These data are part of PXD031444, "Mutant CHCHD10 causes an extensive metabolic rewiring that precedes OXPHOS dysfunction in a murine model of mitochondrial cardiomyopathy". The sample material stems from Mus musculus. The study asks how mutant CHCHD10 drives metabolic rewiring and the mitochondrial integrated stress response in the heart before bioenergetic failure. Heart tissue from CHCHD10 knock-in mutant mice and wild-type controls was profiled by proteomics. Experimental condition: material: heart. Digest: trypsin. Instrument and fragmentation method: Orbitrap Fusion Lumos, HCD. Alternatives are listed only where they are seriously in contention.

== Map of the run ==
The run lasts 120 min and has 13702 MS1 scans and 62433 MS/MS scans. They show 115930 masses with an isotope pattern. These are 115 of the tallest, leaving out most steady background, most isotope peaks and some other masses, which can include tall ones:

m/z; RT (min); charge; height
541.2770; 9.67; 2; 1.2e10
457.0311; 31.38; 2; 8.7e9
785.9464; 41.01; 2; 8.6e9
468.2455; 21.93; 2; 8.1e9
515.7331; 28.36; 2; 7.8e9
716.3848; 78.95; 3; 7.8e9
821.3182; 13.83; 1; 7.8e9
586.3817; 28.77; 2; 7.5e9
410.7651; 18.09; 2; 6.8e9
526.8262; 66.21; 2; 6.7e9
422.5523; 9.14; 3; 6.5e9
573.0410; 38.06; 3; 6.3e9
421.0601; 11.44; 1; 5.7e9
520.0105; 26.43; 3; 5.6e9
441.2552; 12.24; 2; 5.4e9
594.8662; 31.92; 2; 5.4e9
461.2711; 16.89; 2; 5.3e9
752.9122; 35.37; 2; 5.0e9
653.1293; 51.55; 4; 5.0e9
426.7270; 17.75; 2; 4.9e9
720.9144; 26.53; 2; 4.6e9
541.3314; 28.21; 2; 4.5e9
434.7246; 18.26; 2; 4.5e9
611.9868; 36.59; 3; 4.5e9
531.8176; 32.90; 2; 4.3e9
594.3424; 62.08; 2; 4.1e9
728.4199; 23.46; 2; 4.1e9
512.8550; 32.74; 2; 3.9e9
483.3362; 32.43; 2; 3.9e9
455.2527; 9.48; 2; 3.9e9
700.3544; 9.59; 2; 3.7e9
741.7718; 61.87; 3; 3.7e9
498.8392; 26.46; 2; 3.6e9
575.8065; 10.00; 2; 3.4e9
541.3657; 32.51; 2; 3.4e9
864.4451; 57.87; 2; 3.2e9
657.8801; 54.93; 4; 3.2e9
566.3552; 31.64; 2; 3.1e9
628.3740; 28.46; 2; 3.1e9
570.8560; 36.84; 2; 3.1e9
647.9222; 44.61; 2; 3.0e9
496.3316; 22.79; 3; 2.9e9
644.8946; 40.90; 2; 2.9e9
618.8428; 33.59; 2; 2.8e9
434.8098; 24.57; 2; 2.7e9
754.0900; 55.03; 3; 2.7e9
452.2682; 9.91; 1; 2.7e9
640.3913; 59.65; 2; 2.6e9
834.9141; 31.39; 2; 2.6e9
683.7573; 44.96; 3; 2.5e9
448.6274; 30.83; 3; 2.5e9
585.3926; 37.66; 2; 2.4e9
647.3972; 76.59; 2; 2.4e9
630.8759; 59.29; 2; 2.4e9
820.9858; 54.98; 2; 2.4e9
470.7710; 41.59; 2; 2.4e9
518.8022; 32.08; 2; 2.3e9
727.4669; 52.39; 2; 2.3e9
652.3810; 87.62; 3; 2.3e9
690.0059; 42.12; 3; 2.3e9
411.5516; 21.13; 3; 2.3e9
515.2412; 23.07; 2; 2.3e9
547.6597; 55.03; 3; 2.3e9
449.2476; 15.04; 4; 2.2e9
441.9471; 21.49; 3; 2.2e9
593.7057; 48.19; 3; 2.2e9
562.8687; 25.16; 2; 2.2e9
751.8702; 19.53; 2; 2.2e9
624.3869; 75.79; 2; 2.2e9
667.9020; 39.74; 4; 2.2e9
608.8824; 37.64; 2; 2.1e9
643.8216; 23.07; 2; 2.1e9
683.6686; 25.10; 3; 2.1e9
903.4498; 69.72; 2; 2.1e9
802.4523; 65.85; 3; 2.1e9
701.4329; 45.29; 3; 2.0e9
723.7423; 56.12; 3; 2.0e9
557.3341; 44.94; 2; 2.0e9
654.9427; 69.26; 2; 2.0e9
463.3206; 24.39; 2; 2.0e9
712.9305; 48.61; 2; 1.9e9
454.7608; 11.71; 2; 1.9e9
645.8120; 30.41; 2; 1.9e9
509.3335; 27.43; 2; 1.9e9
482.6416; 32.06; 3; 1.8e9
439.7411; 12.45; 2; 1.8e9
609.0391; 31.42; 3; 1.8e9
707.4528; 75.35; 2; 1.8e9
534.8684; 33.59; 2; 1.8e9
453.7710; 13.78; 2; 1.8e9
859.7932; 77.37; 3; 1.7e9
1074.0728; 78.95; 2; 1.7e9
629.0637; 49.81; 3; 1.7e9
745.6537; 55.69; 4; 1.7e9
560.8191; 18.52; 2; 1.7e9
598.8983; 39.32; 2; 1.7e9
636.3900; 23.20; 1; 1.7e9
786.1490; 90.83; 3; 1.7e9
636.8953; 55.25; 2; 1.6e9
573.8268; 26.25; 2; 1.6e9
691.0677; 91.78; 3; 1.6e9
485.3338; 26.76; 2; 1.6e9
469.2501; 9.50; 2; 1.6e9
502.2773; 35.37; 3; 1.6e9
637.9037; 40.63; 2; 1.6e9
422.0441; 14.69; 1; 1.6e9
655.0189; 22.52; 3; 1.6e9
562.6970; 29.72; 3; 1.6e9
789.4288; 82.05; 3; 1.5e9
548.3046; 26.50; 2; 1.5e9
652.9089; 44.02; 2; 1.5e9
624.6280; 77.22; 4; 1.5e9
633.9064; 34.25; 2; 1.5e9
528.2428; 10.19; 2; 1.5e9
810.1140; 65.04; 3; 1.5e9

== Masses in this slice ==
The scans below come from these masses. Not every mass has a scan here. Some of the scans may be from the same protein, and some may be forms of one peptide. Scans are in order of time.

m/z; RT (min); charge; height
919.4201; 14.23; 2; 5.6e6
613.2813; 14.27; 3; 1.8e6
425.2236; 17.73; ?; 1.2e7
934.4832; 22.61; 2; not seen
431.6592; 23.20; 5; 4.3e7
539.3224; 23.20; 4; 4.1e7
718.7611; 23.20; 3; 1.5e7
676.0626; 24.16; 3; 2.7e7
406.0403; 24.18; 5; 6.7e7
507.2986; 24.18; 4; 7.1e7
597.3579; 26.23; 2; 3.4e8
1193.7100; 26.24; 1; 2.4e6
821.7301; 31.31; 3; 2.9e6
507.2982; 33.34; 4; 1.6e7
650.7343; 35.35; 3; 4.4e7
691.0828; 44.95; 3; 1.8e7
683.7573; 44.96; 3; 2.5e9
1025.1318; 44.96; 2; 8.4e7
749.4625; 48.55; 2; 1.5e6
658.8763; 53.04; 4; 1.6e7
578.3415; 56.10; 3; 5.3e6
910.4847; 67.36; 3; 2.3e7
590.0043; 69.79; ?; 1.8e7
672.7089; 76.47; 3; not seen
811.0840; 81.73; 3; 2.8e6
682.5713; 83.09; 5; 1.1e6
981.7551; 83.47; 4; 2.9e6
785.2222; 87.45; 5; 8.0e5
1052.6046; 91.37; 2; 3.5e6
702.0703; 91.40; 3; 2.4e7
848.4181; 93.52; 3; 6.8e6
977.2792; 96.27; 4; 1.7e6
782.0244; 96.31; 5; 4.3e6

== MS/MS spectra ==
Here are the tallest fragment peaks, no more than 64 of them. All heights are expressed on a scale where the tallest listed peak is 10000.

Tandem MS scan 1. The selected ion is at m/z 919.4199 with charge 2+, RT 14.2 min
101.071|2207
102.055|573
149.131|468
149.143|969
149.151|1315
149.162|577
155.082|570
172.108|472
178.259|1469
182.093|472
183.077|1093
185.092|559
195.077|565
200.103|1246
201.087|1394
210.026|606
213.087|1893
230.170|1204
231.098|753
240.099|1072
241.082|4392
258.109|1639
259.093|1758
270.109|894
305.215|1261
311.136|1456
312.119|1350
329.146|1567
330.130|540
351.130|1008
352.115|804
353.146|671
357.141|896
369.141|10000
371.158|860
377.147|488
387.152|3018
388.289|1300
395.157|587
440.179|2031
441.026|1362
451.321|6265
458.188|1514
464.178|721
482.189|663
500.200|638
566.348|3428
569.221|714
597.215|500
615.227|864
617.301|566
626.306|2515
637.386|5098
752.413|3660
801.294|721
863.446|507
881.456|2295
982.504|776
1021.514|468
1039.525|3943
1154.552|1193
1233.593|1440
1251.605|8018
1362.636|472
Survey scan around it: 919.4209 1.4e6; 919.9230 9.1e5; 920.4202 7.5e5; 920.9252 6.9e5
Candidate sequences:
1) EEQAEPDGTEDADK[TMTpro] - high
Protein: Myosin-6 (Myh6, Q02566)
Identified fragments: 101.071 Imm-Q, 102.055 a(1), 172.108 QA-CO internal, 183.077 AE-H2O internal, 185.092 PD-CO internal, 200.103 QA internal, 201.087 AE internal, 213.087 PD internal, 231.098 a(2), 240.099 EQ-H2O internal, 241.082 b(2)-H2O, 258.109 EQ internal, 259.093 b(2), 270.109 PDG internal, 305.215 whole tag, 311.136 EQA-H2O internal, 329.146 EQA internal, 369.141 b(3)-H2O, 371.158 PDGT internal, 387.152 b(3), 440.179 b(4)-H2O, 451.321 y(1), 458.188 b(4), 500.200 PDGTE internal, 566.348 y(2), 569.221 b(5)-H2O, 615.227 PDGTED internal, 617.301 y(9)-H2O(2+), 626.306 y(9)(2+), 637.386 y(3), 752.413 y(4), 863.446 y(5)-H2O, 881.456 y(5), 982.504 y(6), 1021.514 y(7)-H2O, 1039.525 y(7), 1154.552 y(8), 1233.593 y(9)-H2O, 1251.605 y(9), 1362.636 y(10)-H2O

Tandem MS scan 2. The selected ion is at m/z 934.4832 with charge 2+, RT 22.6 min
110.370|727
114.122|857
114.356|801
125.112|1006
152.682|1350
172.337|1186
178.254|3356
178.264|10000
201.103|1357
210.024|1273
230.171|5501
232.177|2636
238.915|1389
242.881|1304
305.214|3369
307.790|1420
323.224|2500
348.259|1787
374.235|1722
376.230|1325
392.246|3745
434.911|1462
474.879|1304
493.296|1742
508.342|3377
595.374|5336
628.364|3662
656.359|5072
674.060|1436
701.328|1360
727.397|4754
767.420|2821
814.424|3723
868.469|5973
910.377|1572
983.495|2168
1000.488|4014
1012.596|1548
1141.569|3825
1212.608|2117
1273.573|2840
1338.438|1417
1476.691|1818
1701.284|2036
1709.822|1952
Candidate sequences:
1) [TMTpro]-STYASADTGDSGK[TMTpro] - high
Protein: Myosin-6 (Myh6, Q02566)
Identified fragments: 305.214 whole tag, 392.246 b(1), 493.296 b(2), 508.342 y(2), 595.374 y(3), 628.364 a(3), 656.359 b(3), 727.397 b(4), 767.420 y(5), 814.424 b(5), 868.469 y(6), 983.495 y(7), 1000.488 b(7), 1141.569 y(9), 1212.608 y(10), 1273.573 b(10), 1476.691 y(12)

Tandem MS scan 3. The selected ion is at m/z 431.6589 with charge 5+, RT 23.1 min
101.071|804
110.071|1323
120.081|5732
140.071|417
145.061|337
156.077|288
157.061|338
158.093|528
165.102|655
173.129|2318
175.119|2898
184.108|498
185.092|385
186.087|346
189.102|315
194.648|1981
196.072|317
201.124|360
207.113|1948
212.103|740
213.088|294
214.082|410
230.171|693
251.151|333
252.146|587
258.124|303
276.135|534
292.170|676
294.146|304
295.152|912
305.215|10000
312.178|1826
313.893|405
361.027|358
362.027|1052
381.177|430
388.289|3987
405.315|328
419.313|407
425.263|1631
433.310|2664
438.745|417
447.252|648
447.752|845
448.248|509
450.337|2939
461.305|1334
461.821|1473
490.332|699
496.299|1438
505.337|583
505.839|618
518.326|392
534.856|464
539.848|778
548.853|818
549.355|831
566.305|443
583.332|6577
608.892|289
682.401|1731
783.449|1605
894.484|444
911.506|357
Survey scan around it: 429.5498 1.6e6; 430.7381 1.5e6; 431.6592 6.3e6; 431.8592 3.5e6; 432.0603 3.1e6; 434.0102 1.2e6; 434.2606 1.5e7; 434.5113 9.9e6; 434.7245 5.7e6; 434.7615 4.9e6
Candidate sequences:
1) [TMTpro]-KK[TMTpro]GSSFQTVSALHR - fairly high
Protein: Myosin-6 (Myh6, Q02566) (or a close relative)
Identified fragments: 101.071 Imm-Q, 110.071 Imm-H, 120.081 Imm-F, 145.061 GS internal, 158.093 y(1)-NH3, 173.129 TV-CO internal, 175.119 y(1), 201.124 TV internal, 251.151 LH internal, 276.135 FQ internal, 292.170 y(5)(2+), 295.152 y(2)-NH3, 305.215 whole tag, 312.178 y(2), 405.315 a(1), 425.263 y(3), 433.310 b(1), 447.252 y(8)-H2O(2+), 461.821 b(3)(2+), 490.332 K[TMTpro]G internal, 496.299 y(4), 505.337 b(4)(2+), 505.839 b(4)(2+) iso1, 539.848 b(5)-H2O(2+), 548.853 b(5)(2+), 549.355 b(5)(2+) iso1, 566.305 y(5)-NH3, 583.332 y(5), 682.401 y(6), 783.449 y(7), 894.484 y(8)-NH3, 911.506 y(8)

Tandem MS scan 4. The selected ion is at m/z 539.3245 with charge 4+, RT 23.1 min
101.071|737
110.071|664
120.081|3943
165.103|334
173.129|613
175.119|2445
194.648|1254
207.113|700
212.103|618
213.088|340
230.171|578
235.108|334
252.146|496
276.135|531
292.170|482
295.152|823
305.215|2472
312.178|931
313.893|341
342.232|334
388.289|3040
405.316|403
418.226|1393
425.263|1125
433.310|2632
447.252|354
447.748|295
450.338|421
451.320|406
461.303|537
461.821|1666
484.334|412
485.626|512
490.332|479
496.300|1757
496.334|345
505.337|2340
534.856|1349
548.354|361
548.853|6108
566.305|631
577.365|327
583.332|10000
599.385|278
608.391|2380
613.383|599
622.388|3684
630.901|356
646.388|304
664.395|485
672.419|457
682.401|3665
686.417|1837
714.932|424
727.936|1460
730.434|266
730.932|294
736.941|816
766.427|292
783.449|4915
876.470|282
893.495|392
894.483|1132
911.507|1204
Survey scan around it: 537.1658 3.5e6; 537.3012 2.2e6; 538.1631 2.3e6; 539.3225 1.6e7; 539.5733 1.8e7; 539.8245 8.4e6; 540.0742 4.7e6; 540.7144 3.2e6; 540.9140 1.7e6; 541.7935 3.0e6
Same neutral mass as scan 3, at another charge and at about the same time. Recurring here: scan 3's y(2), y(3), y(4), y(5), y(5)(2+), y(6), y(7) and y(8).
Candidate sequences:
1) [TMTpro]-KK[TMTpro]GSSFQTVSALHR - fairly high
Protein: Myosin-6 (Myh6, Q02566) (or a close relative)
Identified fragments: 101.071 Imm-Q, 110.071 Imm-H, 120.081 Imm-F, 175.119 y(1), 207.113 SF-CO internal, 235.108 SF internal, 276.135 FQ internal, 292.170 y(5)(2+), 295.152 y(2)-NH3, 305.215 whole tag, 312.178 y(2), 405.316 a(1), 425.263 y(3), 433.310 b(1), 447.252 y(8)-H2O(2+), 447.748 y(8)-NH3(2+), 461.821 b(3)(2+), 490.332 K[TMTpro]G internal, 496.300 y(4), 496.334 b(4)-H2O(2+), 505.337 b(4)(2+), 548.853 b(5)(2+), 566.305 y(5)-NH3, 577.365 K[TMTpro]GS internal, 583.332 y(5), 613.383 b(6)-H2O(2+), 622.388 b(6)(2+), 664.395 y(6)-H2O, 682.401 y(6), 686.417 b(7)(2+), 727.936 b(8)-H2O(2+), 736.941 b(8)(2+), 766.427 y(7)-NH3, 783.449 y(7), 893.495 y(8)-H2O, 894.483 y(8)-NH3, 911.507 y(8)

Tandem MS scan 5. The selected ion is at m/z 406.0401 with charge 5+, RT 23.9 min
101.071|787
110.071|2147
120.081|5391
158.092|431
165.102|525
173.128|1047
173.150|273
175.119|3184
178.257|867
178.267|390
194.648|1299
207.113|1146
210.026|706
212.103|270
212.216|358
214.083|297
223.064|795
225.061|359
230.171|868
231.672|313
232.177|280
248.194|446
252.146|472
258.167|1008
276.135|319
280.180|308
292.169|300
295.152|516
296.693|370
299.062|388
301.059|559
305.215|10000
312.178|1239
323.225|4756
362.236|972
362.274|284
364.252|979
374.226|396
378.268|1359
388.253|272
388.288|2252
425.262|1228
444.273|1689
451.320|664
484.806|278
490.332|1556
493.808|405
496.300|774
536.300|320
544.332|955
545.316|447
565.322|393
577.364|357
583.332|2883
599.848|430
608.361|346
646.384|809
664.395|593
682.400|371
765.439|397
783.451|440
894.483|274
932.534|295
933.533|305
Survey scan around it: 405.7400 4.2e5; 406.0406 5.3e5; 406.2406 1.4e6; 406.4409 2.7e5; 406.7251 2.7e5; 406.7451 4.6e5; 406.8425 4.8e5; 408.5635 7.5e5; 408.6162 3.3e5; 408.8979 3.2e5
Against scan 3, the neutral mass is about 128.09 Da lighter. Recurring here: that scan's y(1), y(2), y(3), y(4), y(5), y(5)(2+), y(6) and y(7). Shifted by that mass, divided by the ion's charge: scan 3's b(5)(2+) to 484.806 (b(4)(2+) here).
Candidate sequences:
1) [TMTpro]-K[TMTpro]GSSFQTVSALHR - high
Protein: Myosin-6 (Myh6, Q02566) (or a close relative)
Identified fragments: 101.071 Imm-Q, 110.071 Imm-H, 120.081 Imm-F, 158.092 y(1)-NH3, 175.119 y(1), 292.169 y(5)(2+), 295.152 y(2)-NH3, 305.215 whole tag, 312.178 y(2), 425.262 y(3), 484.806 b(4)(2+), 496.300 y(4), 565.322 y(5)-H2O, 583.332 y(5), 664.395 y(6)-H2O, 682.400 y(6), 765.439 y(7)-H2O, 783.451 y(7), 894.483 y(8)-NH3

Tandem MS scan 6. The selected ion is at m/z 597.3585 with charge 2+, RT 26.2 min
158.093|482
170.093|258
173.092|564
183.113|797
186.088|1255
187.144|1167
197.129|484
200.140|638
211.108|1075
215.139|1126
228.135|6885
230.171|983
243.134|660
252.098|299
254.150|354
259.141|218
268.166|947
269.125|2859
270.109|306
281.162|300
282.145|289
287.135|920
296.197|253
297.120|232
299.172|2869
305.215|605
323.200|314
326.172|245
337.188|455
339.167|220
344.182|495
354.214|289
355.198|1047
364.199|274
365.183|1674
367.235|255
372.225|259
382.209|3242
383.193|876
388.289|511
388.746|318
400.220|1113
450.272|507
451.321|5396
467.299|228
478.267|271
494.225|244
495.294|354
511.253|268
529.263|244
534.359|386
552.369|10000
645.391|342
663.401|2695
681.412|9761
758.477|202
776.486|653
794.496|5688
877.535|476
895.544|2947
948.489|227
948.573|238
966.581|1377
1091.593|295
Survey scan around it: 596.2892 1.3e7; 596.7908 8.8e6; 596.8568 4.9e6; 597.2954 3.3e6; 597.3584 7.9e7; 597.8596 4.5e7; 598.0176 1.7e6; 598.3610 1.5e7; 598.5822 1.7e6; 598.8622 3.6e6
Candidate sequences:
1) INATLETK[TMTpro] - high
Protein: Myosin-6 (Myh6, Q02566) (or a close relative)
Identified fragments: 158.093 NA-CO internal, 173.092 AT internal, 186.088 NA internal, 187.144 TL-CO internal, 197.129 TL-H2O internal, 200.140 a(2), 211.108 b(2)-NH3, 215.139 TL internal, 228.135 b(2), 243.134 LE internal, 269.125 NAT-H2O internal, 281.162 b(3)-H2O, 282.145 b(3)-NH3, 287.135 NAT internal, 299.172 b(3), 305.215 whole tag, 326.172 TLE-H2O internal, 344.182 TLE internal, 372.225 a(4), 382.209 b(4)-H2O, 383.193 b(4)-NH3, 388.746 y(4)-H2O(2+), 400.220 b(4), 451.321 y(1), 495.294 b(5)-H2O, 534.359 y(2)-H2O, 552.369 y(2), 663.401 y(3)-H2O, 681.412 y(3), 776.486 y(4)-H2O, 794.496 y(4), 877.535 y(5)-H2O, 895.544 y(5), 948.573 y(6)-H2O, 966.581 y(6)

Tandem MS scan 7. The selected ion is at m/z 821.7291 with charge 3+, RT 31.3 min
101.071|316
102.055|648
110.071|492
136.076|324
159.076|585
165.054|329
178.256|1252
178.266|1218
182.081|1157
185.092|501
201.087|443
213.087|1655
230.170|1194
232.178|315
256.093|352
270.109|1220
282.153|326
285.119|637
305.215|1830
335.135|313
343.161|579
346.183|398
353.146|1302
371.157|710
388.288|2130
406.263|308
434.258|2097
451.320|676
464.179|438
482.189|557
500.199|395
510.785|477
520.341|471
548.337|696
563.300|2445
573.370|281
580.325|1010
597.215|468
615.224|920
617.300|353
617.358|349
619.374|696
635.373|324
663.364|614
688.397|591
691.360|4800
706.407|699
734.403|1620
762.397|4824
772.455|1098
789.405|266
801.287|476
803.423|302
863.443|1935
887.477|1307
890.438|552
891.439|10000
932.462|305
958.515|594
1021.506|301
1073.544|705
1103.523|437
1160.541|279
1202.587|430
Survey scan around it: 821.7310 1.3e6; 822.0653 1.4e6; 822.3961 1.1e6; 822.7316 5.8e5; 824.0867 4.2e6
Candidate sequences:
1) [TMTpro]-EEQAEPDGTEDADK[TMTpro]SAY - high
Protein: Myosin-6 (Myh6, Q02566)
Identified fragments: 101.071 Imm-Q, 102.055 Imm-E, 136.076 Imm-Y, 159.076 GT internal, 182.081 y(1), 185.092 PD-CO internal, 201.087 AE internal, 213.087 PD internal, 270.109 PDG internal, 305.215 whole tag, 371.157 PDGT internal, 406.263 a(1), 434.258 b(1), 500.199 PDGTE internal, 520.341 K[TMTpro]S internal, 548.337 DK[TMTpro] internal, 563.300 b(2), 615.224 PDGTED internal, 617.358 DK[TMTpro]S-H2O internal, 619.374 ADK[TMTpro] internal, 635.373 DK[TMTpro]S internal, 663.364 a(3), 691.360 b(3), 706.407 ADK[TMTpro]S internal, 734.403 a(4), 762.397 b(4), 772.455 y(4), 863.443 a(5), 887.477 y(5), 891.439 b(5), 958.515 y(6), 1073.544 y(7), 1103.523 b(7), 1160.541 b(8), 1202.587 y(8)

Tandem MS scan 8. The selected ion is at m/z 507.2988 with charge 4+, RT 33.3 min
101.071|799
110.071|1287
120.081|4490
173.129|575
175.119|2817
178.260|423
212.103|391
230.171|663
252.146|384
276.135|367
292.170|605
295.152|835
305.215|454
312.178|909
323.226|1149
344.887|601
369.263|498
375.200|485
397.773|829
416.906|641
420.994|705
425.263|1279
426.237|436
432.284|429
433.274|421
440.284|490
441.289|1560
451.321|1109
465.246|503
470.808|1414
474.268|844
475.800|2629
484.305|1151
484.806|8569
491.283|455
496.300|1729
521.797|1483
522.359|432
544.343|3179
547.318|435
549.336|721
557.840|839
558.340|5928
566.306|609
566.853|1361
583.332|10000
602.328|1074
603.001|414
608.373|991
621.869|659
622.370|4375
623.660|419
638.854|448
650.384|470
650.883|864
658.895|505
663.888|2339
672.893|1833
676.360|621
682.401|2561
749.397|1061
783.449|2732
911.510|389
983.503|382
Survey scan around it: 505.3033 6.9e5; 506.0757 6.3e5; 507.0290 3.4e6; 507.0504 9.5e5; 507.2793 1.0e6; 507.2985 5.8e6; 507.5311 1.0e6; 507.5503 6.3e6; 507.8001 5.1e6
Same neutral mass as scan 5, at another charge, but 9 min later. Recurring here: scan 5's y(1), y(2), y(3), y(4), y(5), y(5)(2+), y(6) and y(7).
Candidate sequences:
1) [TMTpro]-K[TMTpro]GSSFQTVSALHR - high
Protein: Myosin-6 (Myh6, Q02566) (or a close relative)
Identified fragments: 101.071 Imm-Q, 110.071 Imm-H, 120.081 Imm-F, 175.119 y(1), 276.135 FQ internal, 292.170 y(5)(2+), 295.152 y(2)-NH3, 305.215 whole tag, 312.178 y(2), 369.263 b(1)(2+), 397.773 b(2)(2+), 425.263 y(3), 432.284 b(3)-H2O(2+), 441.289 b(3)(2+), 475.800 b(4)-H2O(2+), 484.806 b(4)(2+), 496.300 y(4), 549.336 b(5)-H2O(2+), 558.340 b(5)(2+), 566.306 y(5)-NH3, 583.332 y(5), 622.370 b(6)(2+), 663.888 b(7)-H2O(2+), 672.893 b(7)(2+), 682.401 y(6), 783.449 y(7), 911.510 y(8)

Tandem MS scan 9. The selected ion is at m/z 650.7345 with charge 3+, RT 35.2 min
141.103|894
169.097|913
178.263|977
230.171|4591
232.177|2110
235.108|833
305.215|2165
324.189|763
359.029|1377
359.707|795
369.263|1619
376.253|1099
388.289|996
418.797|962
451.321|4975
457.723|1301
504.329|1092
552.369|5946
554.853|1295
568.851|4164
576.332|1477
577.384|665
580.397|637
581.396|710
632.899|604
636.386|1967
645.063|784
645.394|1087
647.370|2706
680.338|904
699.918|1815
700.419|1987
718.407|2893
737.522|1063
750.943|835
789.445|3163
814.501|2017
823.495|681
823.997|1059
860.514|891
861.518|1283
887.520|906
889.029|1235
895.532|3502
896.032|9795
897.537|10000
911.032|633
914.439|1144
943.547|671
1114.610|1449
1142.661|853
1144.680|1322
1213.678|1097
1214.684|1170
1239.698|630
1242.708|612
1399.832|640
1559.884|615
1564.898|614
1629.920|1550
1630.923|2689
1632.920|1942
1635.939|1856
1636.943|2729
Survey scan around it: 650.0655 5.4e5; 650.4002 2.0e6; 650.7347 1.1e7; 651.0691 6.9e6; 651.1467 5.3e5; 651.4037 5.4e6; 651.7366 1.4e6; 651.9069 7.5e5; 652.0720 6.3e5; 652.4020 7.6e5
Candidate sequences:
1) [TMTpro]-K[TMTpro]VGNEYVTK[TMTpro] - high
Protein: Myosin-6 (Myh6, Q02566) (or a close relative)
Identified fragments: 305.215 whole tag, 369.263 b(1)(2+), 418.797 b(2)(2+), 451.321 y(1), 504.329 b(4)(2+), 552.369 y(2), 568.851 b(5)(2+), 645.063 precursor-NH3(3+), 645.394 precursor-NH3(3+) iso1, 699.918 b(7)(2+), 700.419 b(7)(2+) iso1, 737.522 b(1), 814.501 y(4), 943.547 y(5), 1114.610 y(7), 1213.678 y(8), 1214.684 y(8) iso1

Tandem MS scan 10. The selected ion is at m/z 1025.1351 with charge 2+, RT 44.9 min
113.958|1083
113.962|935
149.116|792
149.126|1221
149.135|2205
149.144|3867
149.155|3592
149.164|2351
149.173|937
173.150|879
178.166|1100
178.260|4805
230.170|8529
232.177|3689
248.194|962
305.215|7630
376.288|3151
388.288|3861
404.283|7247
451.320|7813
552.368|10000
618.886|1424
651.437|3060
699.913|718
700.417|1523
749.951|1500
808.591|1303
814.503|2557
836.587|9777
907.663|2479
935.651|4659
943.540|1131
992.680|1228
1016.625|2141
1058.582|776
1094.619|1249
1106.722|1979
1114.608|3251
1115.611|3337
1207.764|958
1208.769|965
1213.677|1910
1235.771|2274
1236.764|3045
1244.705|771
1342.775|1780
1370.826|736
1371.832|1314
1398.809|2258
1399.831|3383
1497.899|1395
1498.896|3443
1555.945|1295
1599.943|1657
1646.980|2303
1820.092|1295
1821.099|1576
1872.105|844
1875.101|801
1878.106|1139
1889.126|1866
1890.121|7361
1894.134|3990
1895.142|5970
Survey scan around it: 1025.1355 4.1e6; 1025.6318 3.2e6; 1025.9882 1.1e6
Compared with scan 9, the neutral mass is about 99.07 Da heavier. Recurring here: that scan's y(1), y(2), y(4), y(5), y(7) and y(8). Moved by the same mass: scan 9's b(1) to 836.587 (b(2) here).
Candidate sequences:
1) [TMTpro]-VK[TMTpro]VGNEYVTK[TMTpro] - high
Protein: Myosin-6 (Myh6, Q02566) (or a close relative)
Identified fragments: 305.215 whole tag, 376.288 a(1), 404.283 b(1), 451.320 y(1), 552.368 y(2), 651.437 y(3), 699.913 b(7)(2+), 808.591 a(2), 814.503 y(4), 836.587 b(2), 907.663 a(3), 935.651 b(3), 943.540 y(5), 992.680 b(4), 1016.625 precursor-NH3(2+), 1106.722 b(5), 1114.608 y(7), 1115.611 y(7) iso1, 1207.764 a(6), 1208.769 a(6) iso1, 1213.677 y(8), 1235.771 b(6), 1236.764 b(6) iso1, 1370.826 a(7), 1398.809 b(7), 1497.899 b(8)

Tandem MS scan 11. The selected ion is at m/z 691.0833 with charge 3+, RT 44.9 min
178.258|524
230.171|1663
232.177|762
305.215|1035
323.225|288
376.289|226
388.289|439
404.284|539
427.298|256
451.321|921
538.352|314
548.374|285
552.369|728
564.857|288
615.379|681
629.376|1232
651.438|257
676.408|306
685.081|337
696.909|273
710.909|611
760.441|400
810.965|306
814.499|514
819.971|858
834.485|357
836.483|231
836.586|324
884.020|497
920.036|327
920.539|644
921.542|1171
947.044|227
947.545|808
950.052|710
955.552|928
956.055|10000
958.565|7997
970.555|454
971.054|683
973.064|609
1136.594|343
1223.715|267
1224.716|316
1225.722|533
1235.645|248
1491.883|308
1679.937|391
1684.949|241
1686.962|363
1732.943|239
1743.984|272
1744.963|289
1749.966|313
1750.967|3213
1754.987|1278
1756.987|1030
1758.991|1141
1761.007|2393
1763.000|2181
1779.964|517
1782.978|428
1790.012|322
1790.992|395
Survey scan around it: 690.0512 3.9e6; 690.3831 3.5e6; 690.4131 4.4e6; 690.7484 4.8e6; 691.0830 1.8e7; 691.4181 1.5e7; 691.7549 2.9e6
Candidate sequences:
1) [TMTpro]-VK[TMTpro]VGNEYVTK[TMTpro] with a sodium ion in place of a proton (+21.982 Da) (unlocalised) - low
Protein: Myosin-6 (Myh6, Q02566) (or a close relative), if the peptide is right
Identified fragments: 305.215 whole tag, 376.289 a(1), 404.284 b(1), 451.321 y(1), 552.369 y(2), 629.376 b(6)(2+), 651.438 y(3), 685.081 precursor-H2O(3+), 710.909 b(7)(2+), 760.441 b(8)(2+), 810.965 b(9)(2+), 814.499 y(4), 834.485 y(9)(2+), 836.586 b(2), 1136.594 y(7)

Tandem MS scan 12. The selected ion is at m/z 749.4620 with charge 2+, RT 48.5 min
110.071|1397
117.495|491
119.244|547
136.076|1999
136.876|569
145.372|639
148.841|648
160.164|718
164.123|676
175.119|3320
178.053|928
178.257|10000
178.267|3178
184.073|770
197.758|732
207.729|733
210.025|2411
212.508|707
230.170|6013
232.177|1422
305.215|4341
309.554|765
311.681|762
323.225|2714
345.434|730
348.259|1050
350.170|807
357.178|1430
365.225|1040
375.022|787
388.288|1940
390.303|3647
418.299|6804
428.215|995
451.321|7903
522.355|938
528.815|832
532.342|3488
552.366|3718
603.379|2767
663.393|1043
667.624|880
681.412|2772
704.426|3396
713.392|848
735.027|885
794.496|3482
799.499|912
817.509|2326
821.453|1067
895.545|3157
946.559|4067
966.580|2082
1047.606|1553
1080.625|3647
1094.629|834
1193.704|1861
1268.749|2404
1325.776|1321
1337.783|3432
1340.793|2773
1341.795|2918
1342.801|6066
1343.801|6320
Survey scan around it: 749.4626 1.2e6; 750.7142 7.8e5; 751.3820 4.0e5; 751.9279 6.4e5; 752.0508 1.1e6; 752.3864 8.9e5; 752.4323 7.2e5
Relative to scan 6, the neutral mass is about 304.21 Da heavier. Recurring here: scan 6's y(1), y(2), y(3), y(4), y(5) and y(6). Moved by the same mass: scan 6's b(2) to 532.342, b(3) to 603.379, b(4) to 704.426.
Candidate sequences:
1) [TMTpro]-INATLETK[TMTpro] - high
Protein: Myosin-6 (Myh6, Q02566) (or a close relative)
Identified fragments: 305.215 whole tag, 390.303 a(1), 418.299 b(1), 451.321 y(1), 532.342 b(2), 552.366 y(2), 603.379 b(3), 681.412 y(3), 704.426 b(4), 794.496 y(4), 799.499 b(5)-H2O, 817.509 b(5), 895.545 y(5), 946.559 b(6), 966.580 y(6), 1047.606 b(7), 1080.625 y(7)

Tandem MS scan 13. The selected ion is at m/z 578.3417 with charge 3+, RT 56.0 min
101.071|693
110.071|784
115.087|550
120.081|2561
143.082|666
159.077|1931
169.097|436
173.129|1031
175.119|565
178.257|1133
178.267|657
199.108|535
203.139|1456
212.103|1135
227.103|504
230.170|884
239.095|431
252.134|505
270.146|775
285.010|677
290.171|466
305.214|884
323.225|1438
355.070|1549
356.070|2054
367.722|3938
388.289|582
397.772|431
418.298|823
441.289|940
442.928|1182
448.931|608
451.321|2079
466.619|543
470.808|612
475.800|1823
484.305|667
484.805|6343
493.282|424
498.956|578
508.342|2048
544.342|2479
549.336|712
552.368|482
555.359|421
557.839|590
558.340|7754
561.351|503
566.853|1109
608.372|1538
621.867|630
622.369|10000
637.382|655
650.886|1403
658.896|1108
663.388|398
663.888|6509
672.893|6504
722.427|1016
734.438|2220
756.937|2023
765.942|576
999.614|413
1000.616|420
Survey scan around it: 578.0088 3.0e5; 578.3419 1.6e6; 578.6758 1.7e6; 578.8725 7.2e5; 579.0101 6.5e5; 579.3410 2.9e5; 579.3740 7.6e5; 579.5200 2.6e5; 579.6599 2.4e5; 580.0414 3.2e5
Against scan 5, this peptide measures about 293.16 Da lighter. Recurring here: that scan's b(4)(2+). Moved by the same mass: that scan's y(4) to 203.139 (y(2) here), y(5) to 290.171 (y(3) here).
Candidate sequences:
1) [TMTpro]-K[TMTpro]GSSFQTVSAL - high
Protein: Myosin-6 (Myh6, Q02566) (or a close relative)
Identified fragments: 101.071 Imm-Q, 120.081 Imm-F, 159.077 SA internal, 203.139 y(2), 290.171 y(3), 305.214 whole tag, 397.772 b(2)(2+), 441.289 b(3)(2+), 475.800 b(4)-H2O(2+), 484.805 b(4)(2+), 549.336 b(5)-H2O(2+), 558.340 b(5)(2+), 622.369 b(6)(2+), 663.888 b(7)-H2O(2+), 672.893 b(7)(2+), 722.427 b(8)(2+), 756.937 b(9)-H2O(2+), 765.942 b(9)(2+)

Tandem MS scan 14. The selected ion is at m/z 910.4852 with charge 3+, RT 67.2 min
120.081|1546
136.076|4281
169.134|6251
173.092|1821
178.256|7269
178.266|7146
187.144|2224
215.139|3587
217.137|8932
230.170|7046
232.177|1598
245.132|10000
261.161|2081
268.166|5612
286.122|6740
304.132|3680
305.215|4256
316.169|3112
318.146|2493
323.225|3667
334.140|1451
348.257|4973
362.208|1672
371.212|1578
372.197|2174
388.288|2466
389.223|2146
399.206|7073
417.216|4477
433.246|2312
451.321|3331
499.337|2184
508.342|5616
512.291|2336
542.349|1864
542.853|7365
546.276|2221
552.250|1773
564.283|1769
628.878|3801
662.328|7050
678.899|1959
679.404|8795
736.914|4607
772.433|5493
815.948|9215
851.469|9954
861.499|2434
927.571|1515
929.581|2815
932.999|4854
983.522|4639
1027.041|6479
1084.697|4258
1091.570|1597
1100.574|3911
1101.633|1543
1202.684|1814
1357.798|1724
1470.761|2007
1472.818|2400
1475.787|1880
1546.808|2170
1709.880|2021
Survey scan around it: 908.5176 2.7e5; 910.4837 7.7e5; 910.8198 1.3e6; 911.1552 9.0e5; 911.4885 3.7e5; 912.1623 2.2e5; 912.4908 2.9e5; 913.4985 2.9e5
Candidate sequences:
1) LMATLFSTYASADTGDSGK[TMTpro]GK[TMTpro] - high
Protein: Myosin-6 (Myh6, Q02566)
Identified fragments: 120.081 Imm-F, 136.076 Imm-Y, 173.092 AT internal, 187.144 TL-CO internal, 215.139 TL internal, 217.137 a(2), 245.132 b(2), 261.161 LF internal, 286.122 MAT-H2O internal, 304.132 MAT internal, 305.215 whole tag, 316.169 b(3), 362.208 TLF internal, 389.223 a(4), 399.206 b(4)-H2O, 417.216 b(4), 433.246 ATLF internal, 451.321 y(1), 499.337 y(4)(2+), 508.342 y(2), 512.291 b(5)-H2O, 542.853 y(5)(2+), 628.878 y(7)(2+), 679.404 y(8)(2+), 736.914 y(9)(2+), 772.433 y(10)(2+), 815.948 y(11)(2+), 851.469 y(12)(2+), 932.999 y(13)(2+), 983.522 y(14)(2+), 1027.041 y(15)(2+), 1084.697 y(5), 1091.570 y(16)-H2O(2+), 1100.574 y(16)(2+), 1357.798 y(8), 1472.818 y(9)

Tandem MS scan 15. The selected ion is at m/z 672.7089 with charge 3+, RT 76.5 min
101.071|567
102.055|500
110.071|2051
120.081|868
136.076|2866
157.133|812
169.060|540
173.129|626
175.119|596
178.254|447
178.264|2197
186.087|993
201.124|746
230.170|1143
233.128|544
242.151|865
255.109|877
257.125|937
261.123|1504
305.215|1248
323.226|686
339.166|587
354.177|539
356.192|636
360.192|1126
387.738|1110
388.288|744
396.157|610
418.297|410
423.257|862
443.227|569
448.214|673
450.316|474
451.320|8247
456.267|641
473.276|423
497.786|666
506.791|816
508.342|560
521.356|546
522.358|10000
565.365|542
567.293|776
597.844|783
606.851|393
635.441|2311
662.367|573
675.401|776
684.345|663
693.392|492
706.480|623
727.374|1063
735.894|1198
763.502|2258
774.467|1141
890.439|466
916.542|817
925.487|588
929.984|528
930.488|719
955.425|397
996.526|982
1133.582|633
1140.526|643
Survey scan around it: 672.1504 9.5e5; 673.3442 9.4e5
Candidate sequences:
1) GQSVQQVYYSIGALAK[TMTpro] - high
Protein: Myosin-6 (Myh6, Q02566)
Identified fragments: 101.071 Imm-Q, 136.076 Imm-Y, 169.060 b(2)-NH3, 173.129 SI-CO internal, 186.087 b(2), 201.124 SI internal, 242.151 IGA internal, 255.109 b(3)-H2O, 257.125 QQ internal, 305.215 whole tag, 354.177 b(4)-H2O, 356.192 VQQ internal, 443.227 QSVQ internal, 451.320 y(1), 522.358 y(2), 635.441 y(3), 706.480 y(4), 727.374 b(7), 763.502 y(5), 890.439 b(8), 1140.526 b(10)

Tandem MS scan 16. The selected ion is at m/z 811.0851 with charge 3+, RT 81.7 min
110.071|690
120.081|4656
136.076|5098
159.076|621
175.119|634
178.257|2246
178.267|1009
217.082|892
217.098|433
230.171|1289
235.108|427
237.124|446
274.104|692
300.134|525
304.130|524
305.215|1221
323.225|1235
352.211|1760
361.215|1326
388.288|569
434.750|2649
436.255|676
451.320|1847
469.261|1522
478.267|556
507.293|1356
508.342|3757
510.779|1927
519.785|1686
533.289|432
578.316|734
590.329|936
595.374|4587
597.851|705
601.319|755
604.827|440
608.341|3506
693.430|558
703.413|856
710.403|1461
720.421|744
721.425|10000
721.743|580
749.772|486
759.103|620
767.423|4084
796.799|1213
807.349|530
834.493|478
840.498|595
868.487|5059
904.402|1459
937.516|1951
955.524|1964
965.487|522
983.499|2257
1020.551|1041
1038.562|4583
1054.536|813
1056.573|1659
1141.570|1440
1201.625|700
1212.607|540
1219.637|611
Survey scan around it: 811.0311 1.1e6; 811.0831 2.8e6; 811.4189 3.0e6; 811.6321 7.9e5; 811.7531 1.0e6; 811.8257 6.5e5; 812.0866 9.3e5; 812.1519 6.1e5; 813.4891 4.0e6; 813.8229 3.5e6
Against scan 2, the neutral mass is about 563.28 Da heavier. The peaks in common include that scan's y(2), y(3), y(5), y(7), y(9) and y(10). Shifted by that mass: scan 2's b(1) to 955.524 (b(6) here), b(2) to 1056.573 (b(7) here), b(3) to 1219.637 (b(8) here).
Candidate sequences:
1) [TMTpro]-MATLFSTYASADTGDSGK[TMTpro] - high
Protein: Myosin-6 (Myh6, Q02566)
Identified fragments: 120.081 Imm-F, 136.076 Imm-Y, 159.076 AS internal, 217.082 DT internal, 217.098 FS-H2O internal, 235.108 FS internal, 274.104 SAD internal, 305.215 whole tag, 436.255 b(1), 451.320 y(1), 507.293 b(2), 508.342 y(2), 590.329 b(3)-H2O, 595.374 y(3), 608.341 b(3), 693.430 a(4), 703.413 b(4)-H2O, 710.403 y(4), 721.425 b(4), 767.423 y(5), 840.498 a(5), 868.487 b(5), 937.516 b(6)-H2O, 955.524 b(6), 965.487 y(7)-H2O, 983.499 y(7), 1038.562 b(7)-H2O, 1054.536 y(8), 1056.573 b(7), 1141.570 y(9), 1201.625 b(8)-H2O, 1212.607 y(10), 1219.637 b(8)

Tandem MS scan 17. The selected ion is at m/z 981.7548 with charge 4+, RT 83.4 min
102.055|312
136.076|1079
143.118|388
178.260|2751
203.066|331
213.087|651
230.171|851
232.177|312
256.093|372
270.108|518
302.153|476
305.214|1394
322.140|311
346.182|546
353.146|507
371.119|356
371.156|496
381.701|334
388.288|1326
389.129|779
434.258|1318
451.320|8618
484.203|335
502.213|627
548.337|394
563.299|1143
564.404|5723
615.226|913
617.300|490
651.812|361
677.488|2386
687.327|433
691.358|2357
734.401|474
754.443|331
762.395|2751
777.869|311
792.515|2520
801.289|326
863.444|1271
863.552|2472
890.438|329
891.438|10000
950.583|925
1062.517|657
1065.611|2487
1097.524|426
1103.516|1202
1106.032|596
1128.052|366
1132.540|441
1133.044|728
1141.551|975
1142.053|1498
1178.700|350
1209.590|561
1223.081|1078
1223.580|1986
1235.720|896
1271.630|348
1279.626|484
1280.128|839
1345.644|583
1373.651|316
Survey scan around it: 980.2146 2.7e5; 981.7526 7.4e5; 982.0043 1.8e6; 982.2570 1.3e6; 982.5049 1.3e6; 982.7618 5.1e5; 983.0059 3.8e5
Against scan 7, this peptide measures about 1460.82 Da heavier. The peaks in common include scan 7's b(1), b(2), b(3), b(4), b(5) and b(7).
Candidate sequences:
1) [TMTpro]-EEQAEPDGTEDADK[TMTpro]SAYLMGLN[Deamidated]SADLLK[TMTpro] - high
Protein: Myosin-6 (Myh6, Q02566)
Identified fragments: 102.055 Imm-E, 136.076 Imm-Y, 203.066 N[Deamidated]S internal, 213.087 PD internal, 270.108 PDG internal, 302.153 LMG internal, 305.214 whole tag, 322.140 SAY internal, 371.156 PDGT internal, 389.129 N[Deamidated]SAD internal, 434.258 b(1), 451.320 y(1), 548.337 DK[TMTpro] internal, 563.299 b(2), 564.404 y(2), 615.226 PDGTED internal, 677.488 y(3), 691.358 b(3), 734.401 a(4), 754.443 K[TMTpro]SAY internal, 762.395 b(4), 792.515 y(4), 863.444 a(5), 863.552 y(5), 891.438 b(5), 950.583 y(6), 1062.517 b(14)(2+), 1065.611 y(7), 1097.524 b(15)-NH3(2+), 1103.516 b(7), 1106.032 b(15)(2+), 1132.540 b(16)-H2O(2+), 1133.044 b(16)-NH3(2+), 1141.551 b(16)(2+), 1142.053 b(16)(2+) iso1, 1178.700 y(8), 1223.081 b(17)(2+), 1223.580 b(17)(2+) iso1, 1235.720 y(9), 1279.626 b(18)(2+), 1280.128 b(18)(2+) iso1, 1373.651 b(20)(2+)

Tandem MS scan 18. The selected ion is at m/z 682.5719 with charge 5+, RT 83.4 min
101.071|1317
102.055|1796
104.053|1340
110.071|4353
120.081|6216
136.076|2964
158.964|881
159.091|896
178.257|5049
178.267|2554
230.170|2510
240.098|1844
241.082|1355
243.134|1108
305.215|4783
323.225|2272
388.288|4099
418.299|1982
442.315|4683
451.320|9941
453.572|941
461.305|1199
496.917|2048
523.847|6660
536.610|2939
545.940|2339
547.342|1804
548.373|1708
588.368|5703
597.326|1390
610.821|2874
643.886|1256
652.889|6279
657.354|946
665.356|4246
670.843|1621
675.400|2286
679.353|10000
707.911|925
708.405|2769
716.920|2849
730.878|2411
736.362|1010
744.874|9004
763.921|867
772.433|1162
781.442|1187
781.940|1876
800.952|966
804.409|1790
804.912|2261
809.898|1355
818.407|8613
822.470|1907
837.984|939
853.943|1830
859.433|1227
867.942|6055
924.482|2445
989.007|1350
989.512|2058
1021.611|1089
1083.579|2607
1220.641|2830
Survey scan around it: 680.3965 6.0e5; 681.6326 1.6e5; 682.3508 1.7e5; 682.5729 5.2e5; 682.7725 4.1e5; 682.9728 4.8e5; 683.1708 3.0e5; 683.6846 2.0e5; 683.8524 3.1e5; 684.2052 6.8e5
Candidate sequences:
1) [TMTpro]-LQ[Deamidated]QFFNHHMFVLEQEEYK[TMTpro]K[TMTpro] - fairly high
Protein: Myosin-6 (Myh6, Q02566) (or a close relative)
Identified fragments: 101.071 Imm-Q, 102.055 Imm-E, 104.053 Imm-M, 110.071 Imm-H, 120.081 Imm-F, 136.076 Imm-Y, 243.134 LE internal, 305.215 whole tag, 418.299 b(1), 442.315 y(2)(2+), 451.320 y(1), 496.917 b(9)(3+), 523.847 y(3)(2+), 545.940 b(10)(3+), 547.342 b(2), 588.368 y(4)(2+), 610.821 b(7)(2+), 643.886 y(5)-H2O(2+), 652.889 y(5)(2+), 670.843 b(8)-NH3(2+), 675.400 b(3), 679.353 b(8)(2+), 707.911 y(6)-H2O(2+), 708.405 y(6)-NH3(2+), 716.920 y(6)(2+), 736.362 b(9)-NH3(2+), 744.874 b(9)(2+), 772.433 y(7)-H2O(2+), 781.442 y(7)(2+), 781.940 y(7)(2+) iso1, 809.898 b(10)-NH3(2+), 818.407 b(10)(2+), 822.470 b(4), 837.984 y(8)(2+), 859.433 b(11)-NH3(2+), 867.942 b(11)(2+), 924.482 b(12)(2+), 989.007 b(13)(2+), 989.512 b(13)(2+) iso1, 1083.579 b(6), 1220.641 b(7)

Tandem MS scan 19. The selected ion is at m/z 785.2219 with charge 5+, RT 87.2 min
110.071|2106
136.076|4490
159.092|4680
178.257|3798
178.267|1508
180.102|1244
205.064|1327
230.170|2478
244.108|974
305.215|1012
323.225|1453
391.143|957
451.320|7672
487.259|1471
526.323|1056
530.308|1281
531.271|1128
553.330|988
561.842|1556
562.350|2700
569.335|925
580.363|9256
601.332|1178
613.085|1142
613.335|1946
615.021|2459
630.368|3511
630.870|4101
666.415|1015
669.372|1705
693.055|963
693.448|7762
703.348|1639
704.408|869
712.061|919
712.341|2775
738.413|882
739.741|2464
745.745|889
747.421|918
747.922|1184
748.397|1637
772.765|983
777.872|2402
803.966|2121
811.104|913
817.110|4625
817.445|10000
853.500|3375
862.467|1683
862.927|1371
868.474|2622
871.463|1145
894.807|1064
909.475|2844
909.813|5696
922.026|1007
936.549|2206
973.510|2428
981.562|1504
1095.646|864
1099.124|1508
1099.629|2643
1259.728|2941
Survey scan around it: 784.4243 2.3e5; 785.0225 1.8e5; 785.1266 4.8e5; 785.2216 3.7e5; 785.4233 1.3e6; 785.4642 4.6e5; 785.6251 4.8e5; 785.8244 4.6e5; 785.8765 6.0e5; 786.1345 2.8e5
Candidate sequences:
1) [TMTpro]-GK[TMTpro]QEAHFSLVHYAGTVDYNIM[Oxidation]GWLEK[TMTpro] - high
Protein: Myosin-6 (Myh6, Q02566)
Identified fragments: 110.071 Imm-H, 136.076 Imm-Y, 159.092 Imm-W, 205.064 M[Oxidation]G internal, 244.108 GW internal, 305.215 whole tag, 391.143 M[Oxidation]GW internal, 451.320 y(1), 526.323 b(4)(2+), 553.330 b(5)-NH3(2+), 561.842 b(5)(2+), 562.350 y(2)-H2O, 569.335 b(10)(3+), 580.363 y(2), 615.021 b(11)(3+), 630.368 b(6)(2+), 630.870 b(6)(2+) iso1, 669.372 b(12)(3+), 693.055 b(13)(3+), 693.448 y(3), 712.061 b(14)(3+), 738.413 b(8)-H2O(2+), 745.745 b(15)(3+), 747.421 b(8)(2+), 747.922 b(8)(2+) iso1, 803.966 b(9)(2+), 817.110 b(17)(3+), 817.445 b(17)(3+) iso1, 853.500 b(10)(2+), 871.463 b(18)(3+), 909.475 b(19)(3+), 909.813 b(19)(3+) iso1, 922.026 b(11)(2+), 936.549 y(5), 1259.728 b(6)

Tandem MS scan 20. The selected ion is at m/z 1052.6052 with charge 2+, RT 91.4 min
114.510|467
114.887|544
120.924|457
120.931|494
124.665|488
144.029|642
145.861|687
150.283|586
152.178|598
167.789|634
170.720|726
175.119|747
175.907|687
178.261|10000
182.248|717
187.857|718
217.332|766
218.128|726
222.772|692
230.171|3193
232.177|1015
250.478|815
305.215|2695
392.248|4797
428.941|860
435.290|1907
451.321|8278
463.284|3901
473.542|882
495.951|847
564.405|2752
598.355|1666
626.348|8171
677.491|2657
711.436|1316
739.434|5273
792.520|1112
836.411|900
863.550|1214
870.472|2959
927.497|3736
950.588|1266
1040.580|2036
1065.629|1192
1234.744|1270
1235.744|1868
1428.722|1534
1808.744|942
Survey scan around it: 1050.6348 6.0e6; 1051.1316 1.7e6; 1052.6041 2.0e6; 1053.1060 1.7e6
Against scan 17, the neutral mass is about 1819.79 Da lighter. Recurring here: scan 17's y(1), y(2), y(3), y(4), y(5) and y(6).
Candidate sequences:
1) [TMTpro]-SAYLMGLNSADLLK[TMTpro] - high
Protein: Myosin-6 (Myh6, Q02566) (or a close relative)
Identified fragments: 305.215 whole tag, 392.248 b(1), 435.290 a(2), 451.321 y(1), 463.284 b(2), 564.405 y(2), 598.355 a(3), 626.348 b(3), 677.491 y(3), 711.436 a(4), 739.434 b(4), 792.520 y(4), 863.550 y(5), 870.472 b(5), 927.497 b(6), 950.588 y(6), 1040.580 b(7), 1234.744 y(9), 1235.744 y(9) iso1

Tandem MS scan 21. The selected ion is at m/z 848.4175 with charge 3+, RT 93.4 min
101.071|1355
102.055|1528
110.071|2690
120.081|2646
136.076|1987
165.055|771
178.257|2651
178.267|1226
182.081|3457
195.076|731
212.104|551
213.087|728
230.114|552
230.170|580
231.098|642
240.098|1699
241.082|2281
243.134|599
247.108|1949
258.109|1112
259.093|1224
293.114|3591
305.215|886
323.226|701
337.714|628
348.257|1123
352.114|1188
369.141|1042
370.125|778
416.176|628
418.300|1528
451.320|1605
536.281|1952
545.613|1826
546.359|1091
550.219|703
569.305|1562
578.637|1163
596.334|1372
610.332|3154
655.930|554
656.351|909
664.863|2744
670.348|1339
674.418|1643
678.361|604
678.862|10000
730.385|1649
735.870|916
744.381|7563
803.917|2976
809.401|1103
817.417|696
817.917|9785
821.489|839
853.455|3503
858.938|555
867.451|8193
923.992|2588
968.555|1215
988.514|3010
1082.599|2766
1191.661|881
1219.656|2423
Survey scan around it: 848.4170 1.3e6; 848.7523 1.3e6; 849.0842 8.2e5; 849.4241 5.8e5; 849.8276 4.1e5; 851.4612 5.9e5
Candidate sequences:
1) [TMTpro]-LQQFFNHHMFVLEQEEY - high
Protein: Myosin-6 (Myh6, Q02566) (or a close relative)
Identified fragments: 101.071 Imm-Q, 102.055 Imm-E, 110.071 Imm-H, 120.081 Imm-F, 136.076 Imm-Y, 182.081 y(1), 230.114 EQ-CO internal, 231.098 EE-CO internal, 240.098 EQ-H2O internal, 241.082 EE-H2O internal, 243.134 LE internal, 258.109 EQ internal, 259.093 EE internal, 293.114 y(2)-H2O, 305.215 whole tag, 416.176 HMF internal, 418.300 b(1), 546.359 b(2), 550.219 y(4)-H2O, 610.332 b(7)(2+), 670.348 b(8)-NH3(2+), 674.418 b(3), 678.862 b(8)(2+), 735.870 b(9)-NH3(2+), 744.381 b(9)(2+), 809.401 b(10)-NH3(2+), 817.917 b(10)(2+), 821.489 b(4), 858.938 b(11)-NH3(2+), 867.451 b(11)(2+), 923.992 b(12)(2+), 968.555 b(5), 988.514 b(13)(2+), 1082.599 b(6), 1191.661 a(7), 1219.656 b(7)

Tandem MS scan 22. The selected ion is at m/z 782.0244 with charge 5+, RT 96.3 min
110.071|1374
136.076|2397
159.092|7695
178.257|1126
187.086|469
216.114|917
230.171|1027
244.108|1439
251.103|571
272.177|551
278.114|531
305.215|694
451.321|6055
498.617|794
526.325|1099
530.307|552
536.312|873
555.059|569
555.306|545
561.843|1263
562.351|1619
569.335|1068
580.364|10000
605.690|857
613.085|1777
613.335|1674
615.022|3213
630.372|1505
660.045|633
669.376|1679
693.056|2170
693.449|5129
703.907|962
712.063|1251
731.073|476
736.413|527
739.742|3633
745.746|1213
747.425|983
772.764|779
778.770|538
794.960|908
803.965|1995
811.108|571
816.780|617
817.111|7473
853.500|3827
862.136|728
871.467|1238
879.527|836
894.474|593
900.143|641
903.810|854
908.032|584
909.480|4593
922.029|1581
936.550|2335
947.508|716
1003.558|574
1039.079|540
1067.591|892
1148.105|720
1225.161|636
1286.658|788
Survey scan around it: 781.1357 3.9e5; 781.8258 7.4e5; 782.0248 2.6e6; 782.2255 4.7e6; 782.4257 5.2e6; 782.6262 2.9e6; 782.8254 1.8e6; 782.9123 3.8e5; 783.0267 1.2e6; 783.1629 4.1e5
Compared with scan 19, this peptide measures about 15.99 Da lighter. Recurring here: scan 19's b(15)(3+), b(17)(3+), b(18)(3+), b(19)(3+), y(1), y(2), y(3) and y(5).
Candidate sequences:
1) [TMTpro]-GK[TMTpro]QEAHFSLVHYAGTVDYNIMGWLEK[TMTpro] - high
Protein: Myosin-6 (Myh6, Q02566)
Identified fragments: 110.071 Imm-H, 136.076 Imm-Y, 159.092 Imm-W, 216.114 GW-CO internal, 244.108 GW internal, 278.114 YN internal, 305.215 whole tag, 451.321 y(1), 498.617 b(8)(3+), 526.325 b(4)(2+), 536.312 b(9)(3+), 561.843 b(5)(2+), 562.351 y(2)-H2O, 569.335 b(10)(3+), 580.364 y(2), 615.022 b(11)(3+), 630.372 b(6)(2+), 669.376 b(12)(3+), 693.056 b(13)(3+), 693.449 y(3), 703.907 b(7)(2+), 712.063 b(14)(3+), 745.746 b(15)(3+), 747.425 b(8)(2+), 778.770 b(16)(3+), 794.960 b(9)-H2O(2+), 803.965 b(9)(2+), 817.111 b(17)(3+), 853.500 b(10)(2+), 871.467 b(18)(3+), 879.527 y(4), 909.480 b(19)(3+), 922.029 b(11)(2+), 936.550 y(5), 1003.558 b(12)(2+), 1039.079 b(13)(2+), 1067.591 y(6), 1225.161 b(17)(2+)

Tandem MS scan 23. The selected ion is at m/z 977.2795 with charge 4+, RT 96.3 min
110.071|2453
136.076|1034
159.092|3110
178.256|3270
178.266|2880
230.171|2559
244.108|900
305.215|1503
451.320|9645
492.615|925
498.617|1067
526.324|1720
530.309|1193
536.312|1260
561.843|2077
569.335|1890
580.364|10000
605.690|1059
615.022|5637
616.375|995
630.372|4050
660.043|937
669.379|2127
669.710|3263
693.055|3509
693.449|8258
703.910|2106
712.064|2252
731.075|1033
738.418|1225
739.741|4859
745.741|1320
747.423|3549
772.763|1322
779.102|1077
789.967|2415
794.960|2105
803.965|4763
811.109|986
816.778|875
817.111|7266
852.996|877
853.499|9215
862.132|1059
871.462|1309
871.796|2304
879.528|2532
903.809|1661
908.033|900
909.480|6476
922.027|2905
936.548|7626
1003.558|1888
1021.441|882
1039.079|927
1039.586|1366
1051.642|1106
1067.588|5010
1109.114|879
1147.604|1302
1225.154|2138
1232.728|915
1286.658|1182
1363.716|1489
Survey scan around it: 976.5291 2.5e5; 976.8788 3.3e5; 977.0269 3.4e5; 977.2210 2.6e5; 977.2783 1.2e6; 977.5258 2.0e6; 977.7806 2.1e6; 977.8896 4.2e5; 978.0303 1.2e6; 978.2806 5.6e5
Same neutral mass as scan 22, at another charge and at about the same time. The peaks in common include scan 22's b(18)(3+), b(19)(3+), y(1), y(2), y(3), y(4), y(5) and y(6).
Candidate sequences:
1) [TMTpro]-GK[TMTpro]QEAHFSLVHYAGTVDYNIMGWLEK[TMTpro] - high
Protein: Myosin-6 (Myh6, Q02566)
Identified fragments: 110.071 Imm-H, 136.076 Imm-Y, 159.092 Imm-W, 244.108 GW internal, 305.215 whole tag, 451.320 y(1), 498.617 b(8)(3+), 526.324 b(4)(2+), 536.312 b(9)(3+), 561.843 b(5)(2+), 569.335 b(10)(3+), 580.364 y(2), 615.022 b(11)(3+), 630.372 b(6)(2+), 669.379 b(12)(3+), 669.710 b(12)(3+) iso1, 693.055 b(13)(3+), 693.449 y(3), 703.910 b(7)(2+), 712.064 b(14)(3+), 738.418 b(8)-H2O(2+), 745.741 b(15)(3+), 747.423 b(8)(2+), 794.960 b(9)-H2O(2+), 803.965 b(9)(2+), 817.111 b(17)(3+), 853.499 b(10)(2+), 871.462 b(18)(3+), 871.796 b(18)(3+) iso1, 879.528 y(4), 909.480 b(19)(3+), 922.027 b(11)(2+), 936.548 y(5), 1003.558 b(12)(2+), 1039.079 b(13)(2+), 1039.586 b(13)(2+) iso1, 1051.642 b(4), 1067.588 y(6), 1109.114 b(15)-H2O(2+), 1225.154 b(17)(2+), 1363.716 b(19)(2+)

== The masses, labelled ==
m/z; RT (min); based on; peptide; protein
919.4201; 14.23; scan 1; EEQAEPDGTEDADK[TMTpro]; Myh6
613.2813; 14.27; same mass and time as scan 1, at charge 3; EEQAEPDGTEDADK[TMTpro]; Myh6
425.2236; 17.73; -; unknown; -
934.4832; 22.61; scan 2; [TMTpro]-STYASADTGDSGK[TMTpro]; Myh6
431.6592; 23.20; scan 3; [TMTpro]-KK[TMTpro]GSSFQTVSALHR; Myh6 (or a close relative)
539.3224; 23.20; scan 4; [TMTpro]-KK[TMTpro]GSSFQTVSALHR; Myh6 (or a close relative)
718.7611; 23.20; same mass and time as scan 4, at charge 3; [TMTpro]-KK[TMTpro]GSSFQTVSALHR; Myh6 (or a close relative)
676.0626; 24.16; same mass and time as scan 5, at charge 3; [TMTpro]-K[TMTpro]GSSFQTVSALHR; Myh6 (or a close relative)
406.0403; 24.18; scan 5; [TMTpro]-K[TMTpro]GSSFQTVSALHR; Myh6 (or a close relative)
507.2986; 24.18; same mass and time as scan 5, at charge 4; [TMTpro]-K[TMTpro]GSSFQTVSALHR; Myh6 (or a close relative)
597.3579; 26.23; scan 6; INATLETK[TMTpro]; Myh6 (or a close relative)
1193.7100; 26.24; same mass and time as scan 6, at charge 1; INATLETK[TMTpro]; Myh6 (or a close relative)
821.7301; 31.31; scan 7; [TMTpro]-EEQAEPDGTEDADK[TMTpro]SAY; Myh6
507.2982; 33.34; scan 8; [TMTpro]-K[TMTpro]GSSFQTVSALHR; Myh6 (or a close relative)
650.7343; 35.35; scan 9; [TMTpro]-K[TMTpro]VGNEYVTK[TMTpro]; Myh6 (or a close relative)
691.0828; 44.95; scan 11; [TMTpro]-VK[TMTpro]VGNEYVTK[TMTpro] plus a sodium ion in place of a proton (+21.982 Da), site not determined (only a guess); Myh6 (or a close relative), if the peptide is right
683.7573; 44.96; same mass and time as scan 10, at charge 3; [TMTpro]-VK[TMTpro]VGNEYVTK[TMTpro]; Myh6 (or a close relative)
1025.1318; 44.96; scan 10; [TMTpro]-VK[TMTpro]VGNEYVTK[TMTpro]; Myh6 (or a close relative)
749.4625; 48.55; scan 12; [TMTpro]-INATLETK[TMTpro]; Myh6 (or a close relative)
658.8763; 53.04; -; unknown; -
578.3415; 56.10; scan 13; [TMTpro]-K[TMTpro]GSSFQTVSAL; Myh6 (or a close relative)
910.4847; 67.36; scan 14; LMATLFSTYASADTGDSGK[TMTpro]GK[TMTpro]; Myh6
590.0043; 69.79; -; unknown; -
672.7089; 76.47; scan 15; GQSVQQVYYSIGALAK[TMTpro]; Myh6
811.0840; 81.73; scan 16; [TMTpro]-MATLFSTYASADTGDSGK[TMTpro]; Myh6
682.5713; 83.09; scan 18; [TMTpro]-LQ[Deamidated]QFFNHHMFVLEQEEYK[TMTpro]K[TMTpro]; Myh6 (or a close relative)
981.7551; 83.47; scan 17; [TMTpro]-EEQAEPDGTEDADK[TMTpro]SAYLMGLN[Deamidated]SADLLK[TMTpro]; Myh6
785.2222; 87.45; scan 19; [TMTpro]-GK[TMTpro]QEAHFSLVHYAGTVDYNIM[Oxidation]GWLEK[TMTpro]; Myh6
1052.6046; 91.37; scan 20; [TMTpro]-SAYLMGLNSADLLK[TMTpro]; Myh6 (or a close relative)
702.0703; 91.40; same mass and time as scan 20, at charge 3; [TMTpro]-SAYLMGLNSADLLK[TMTpro]; Myh6 (or a close relative)
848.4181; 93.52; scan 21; [TMTpro]-LQQFFNHHMFVLEQEEY; Myh6 (or a close relative)
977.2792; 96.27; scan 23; [TMTpro]-GK[TMTpro]QEAHFSLVHYAGTVDYNIMGWLEK[TMTpro]; Myh6
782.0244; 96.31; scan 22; [TMTpro]-GK[TMTpro]QEAHFSLVHYAGTVDYNIMGWLEK[TMTpro]; Myh6

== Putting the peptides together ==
- Scans 1, 2, 3, 4, 5, 6, 7, 8, 9, 10, 12, 13, 14, 15, 16, 17, 18, 19, 20, 21, 22 and 23: 17 peptides of Myosin-6 (Myh6, Q02566). These scans cover residues 371-398, 405-430, 444-451, 486-504, 572-597, 617-637 and 641-654 of its 1938 residues. 9 of the peptides could also come from a close relative. Scan 11 may belong here too.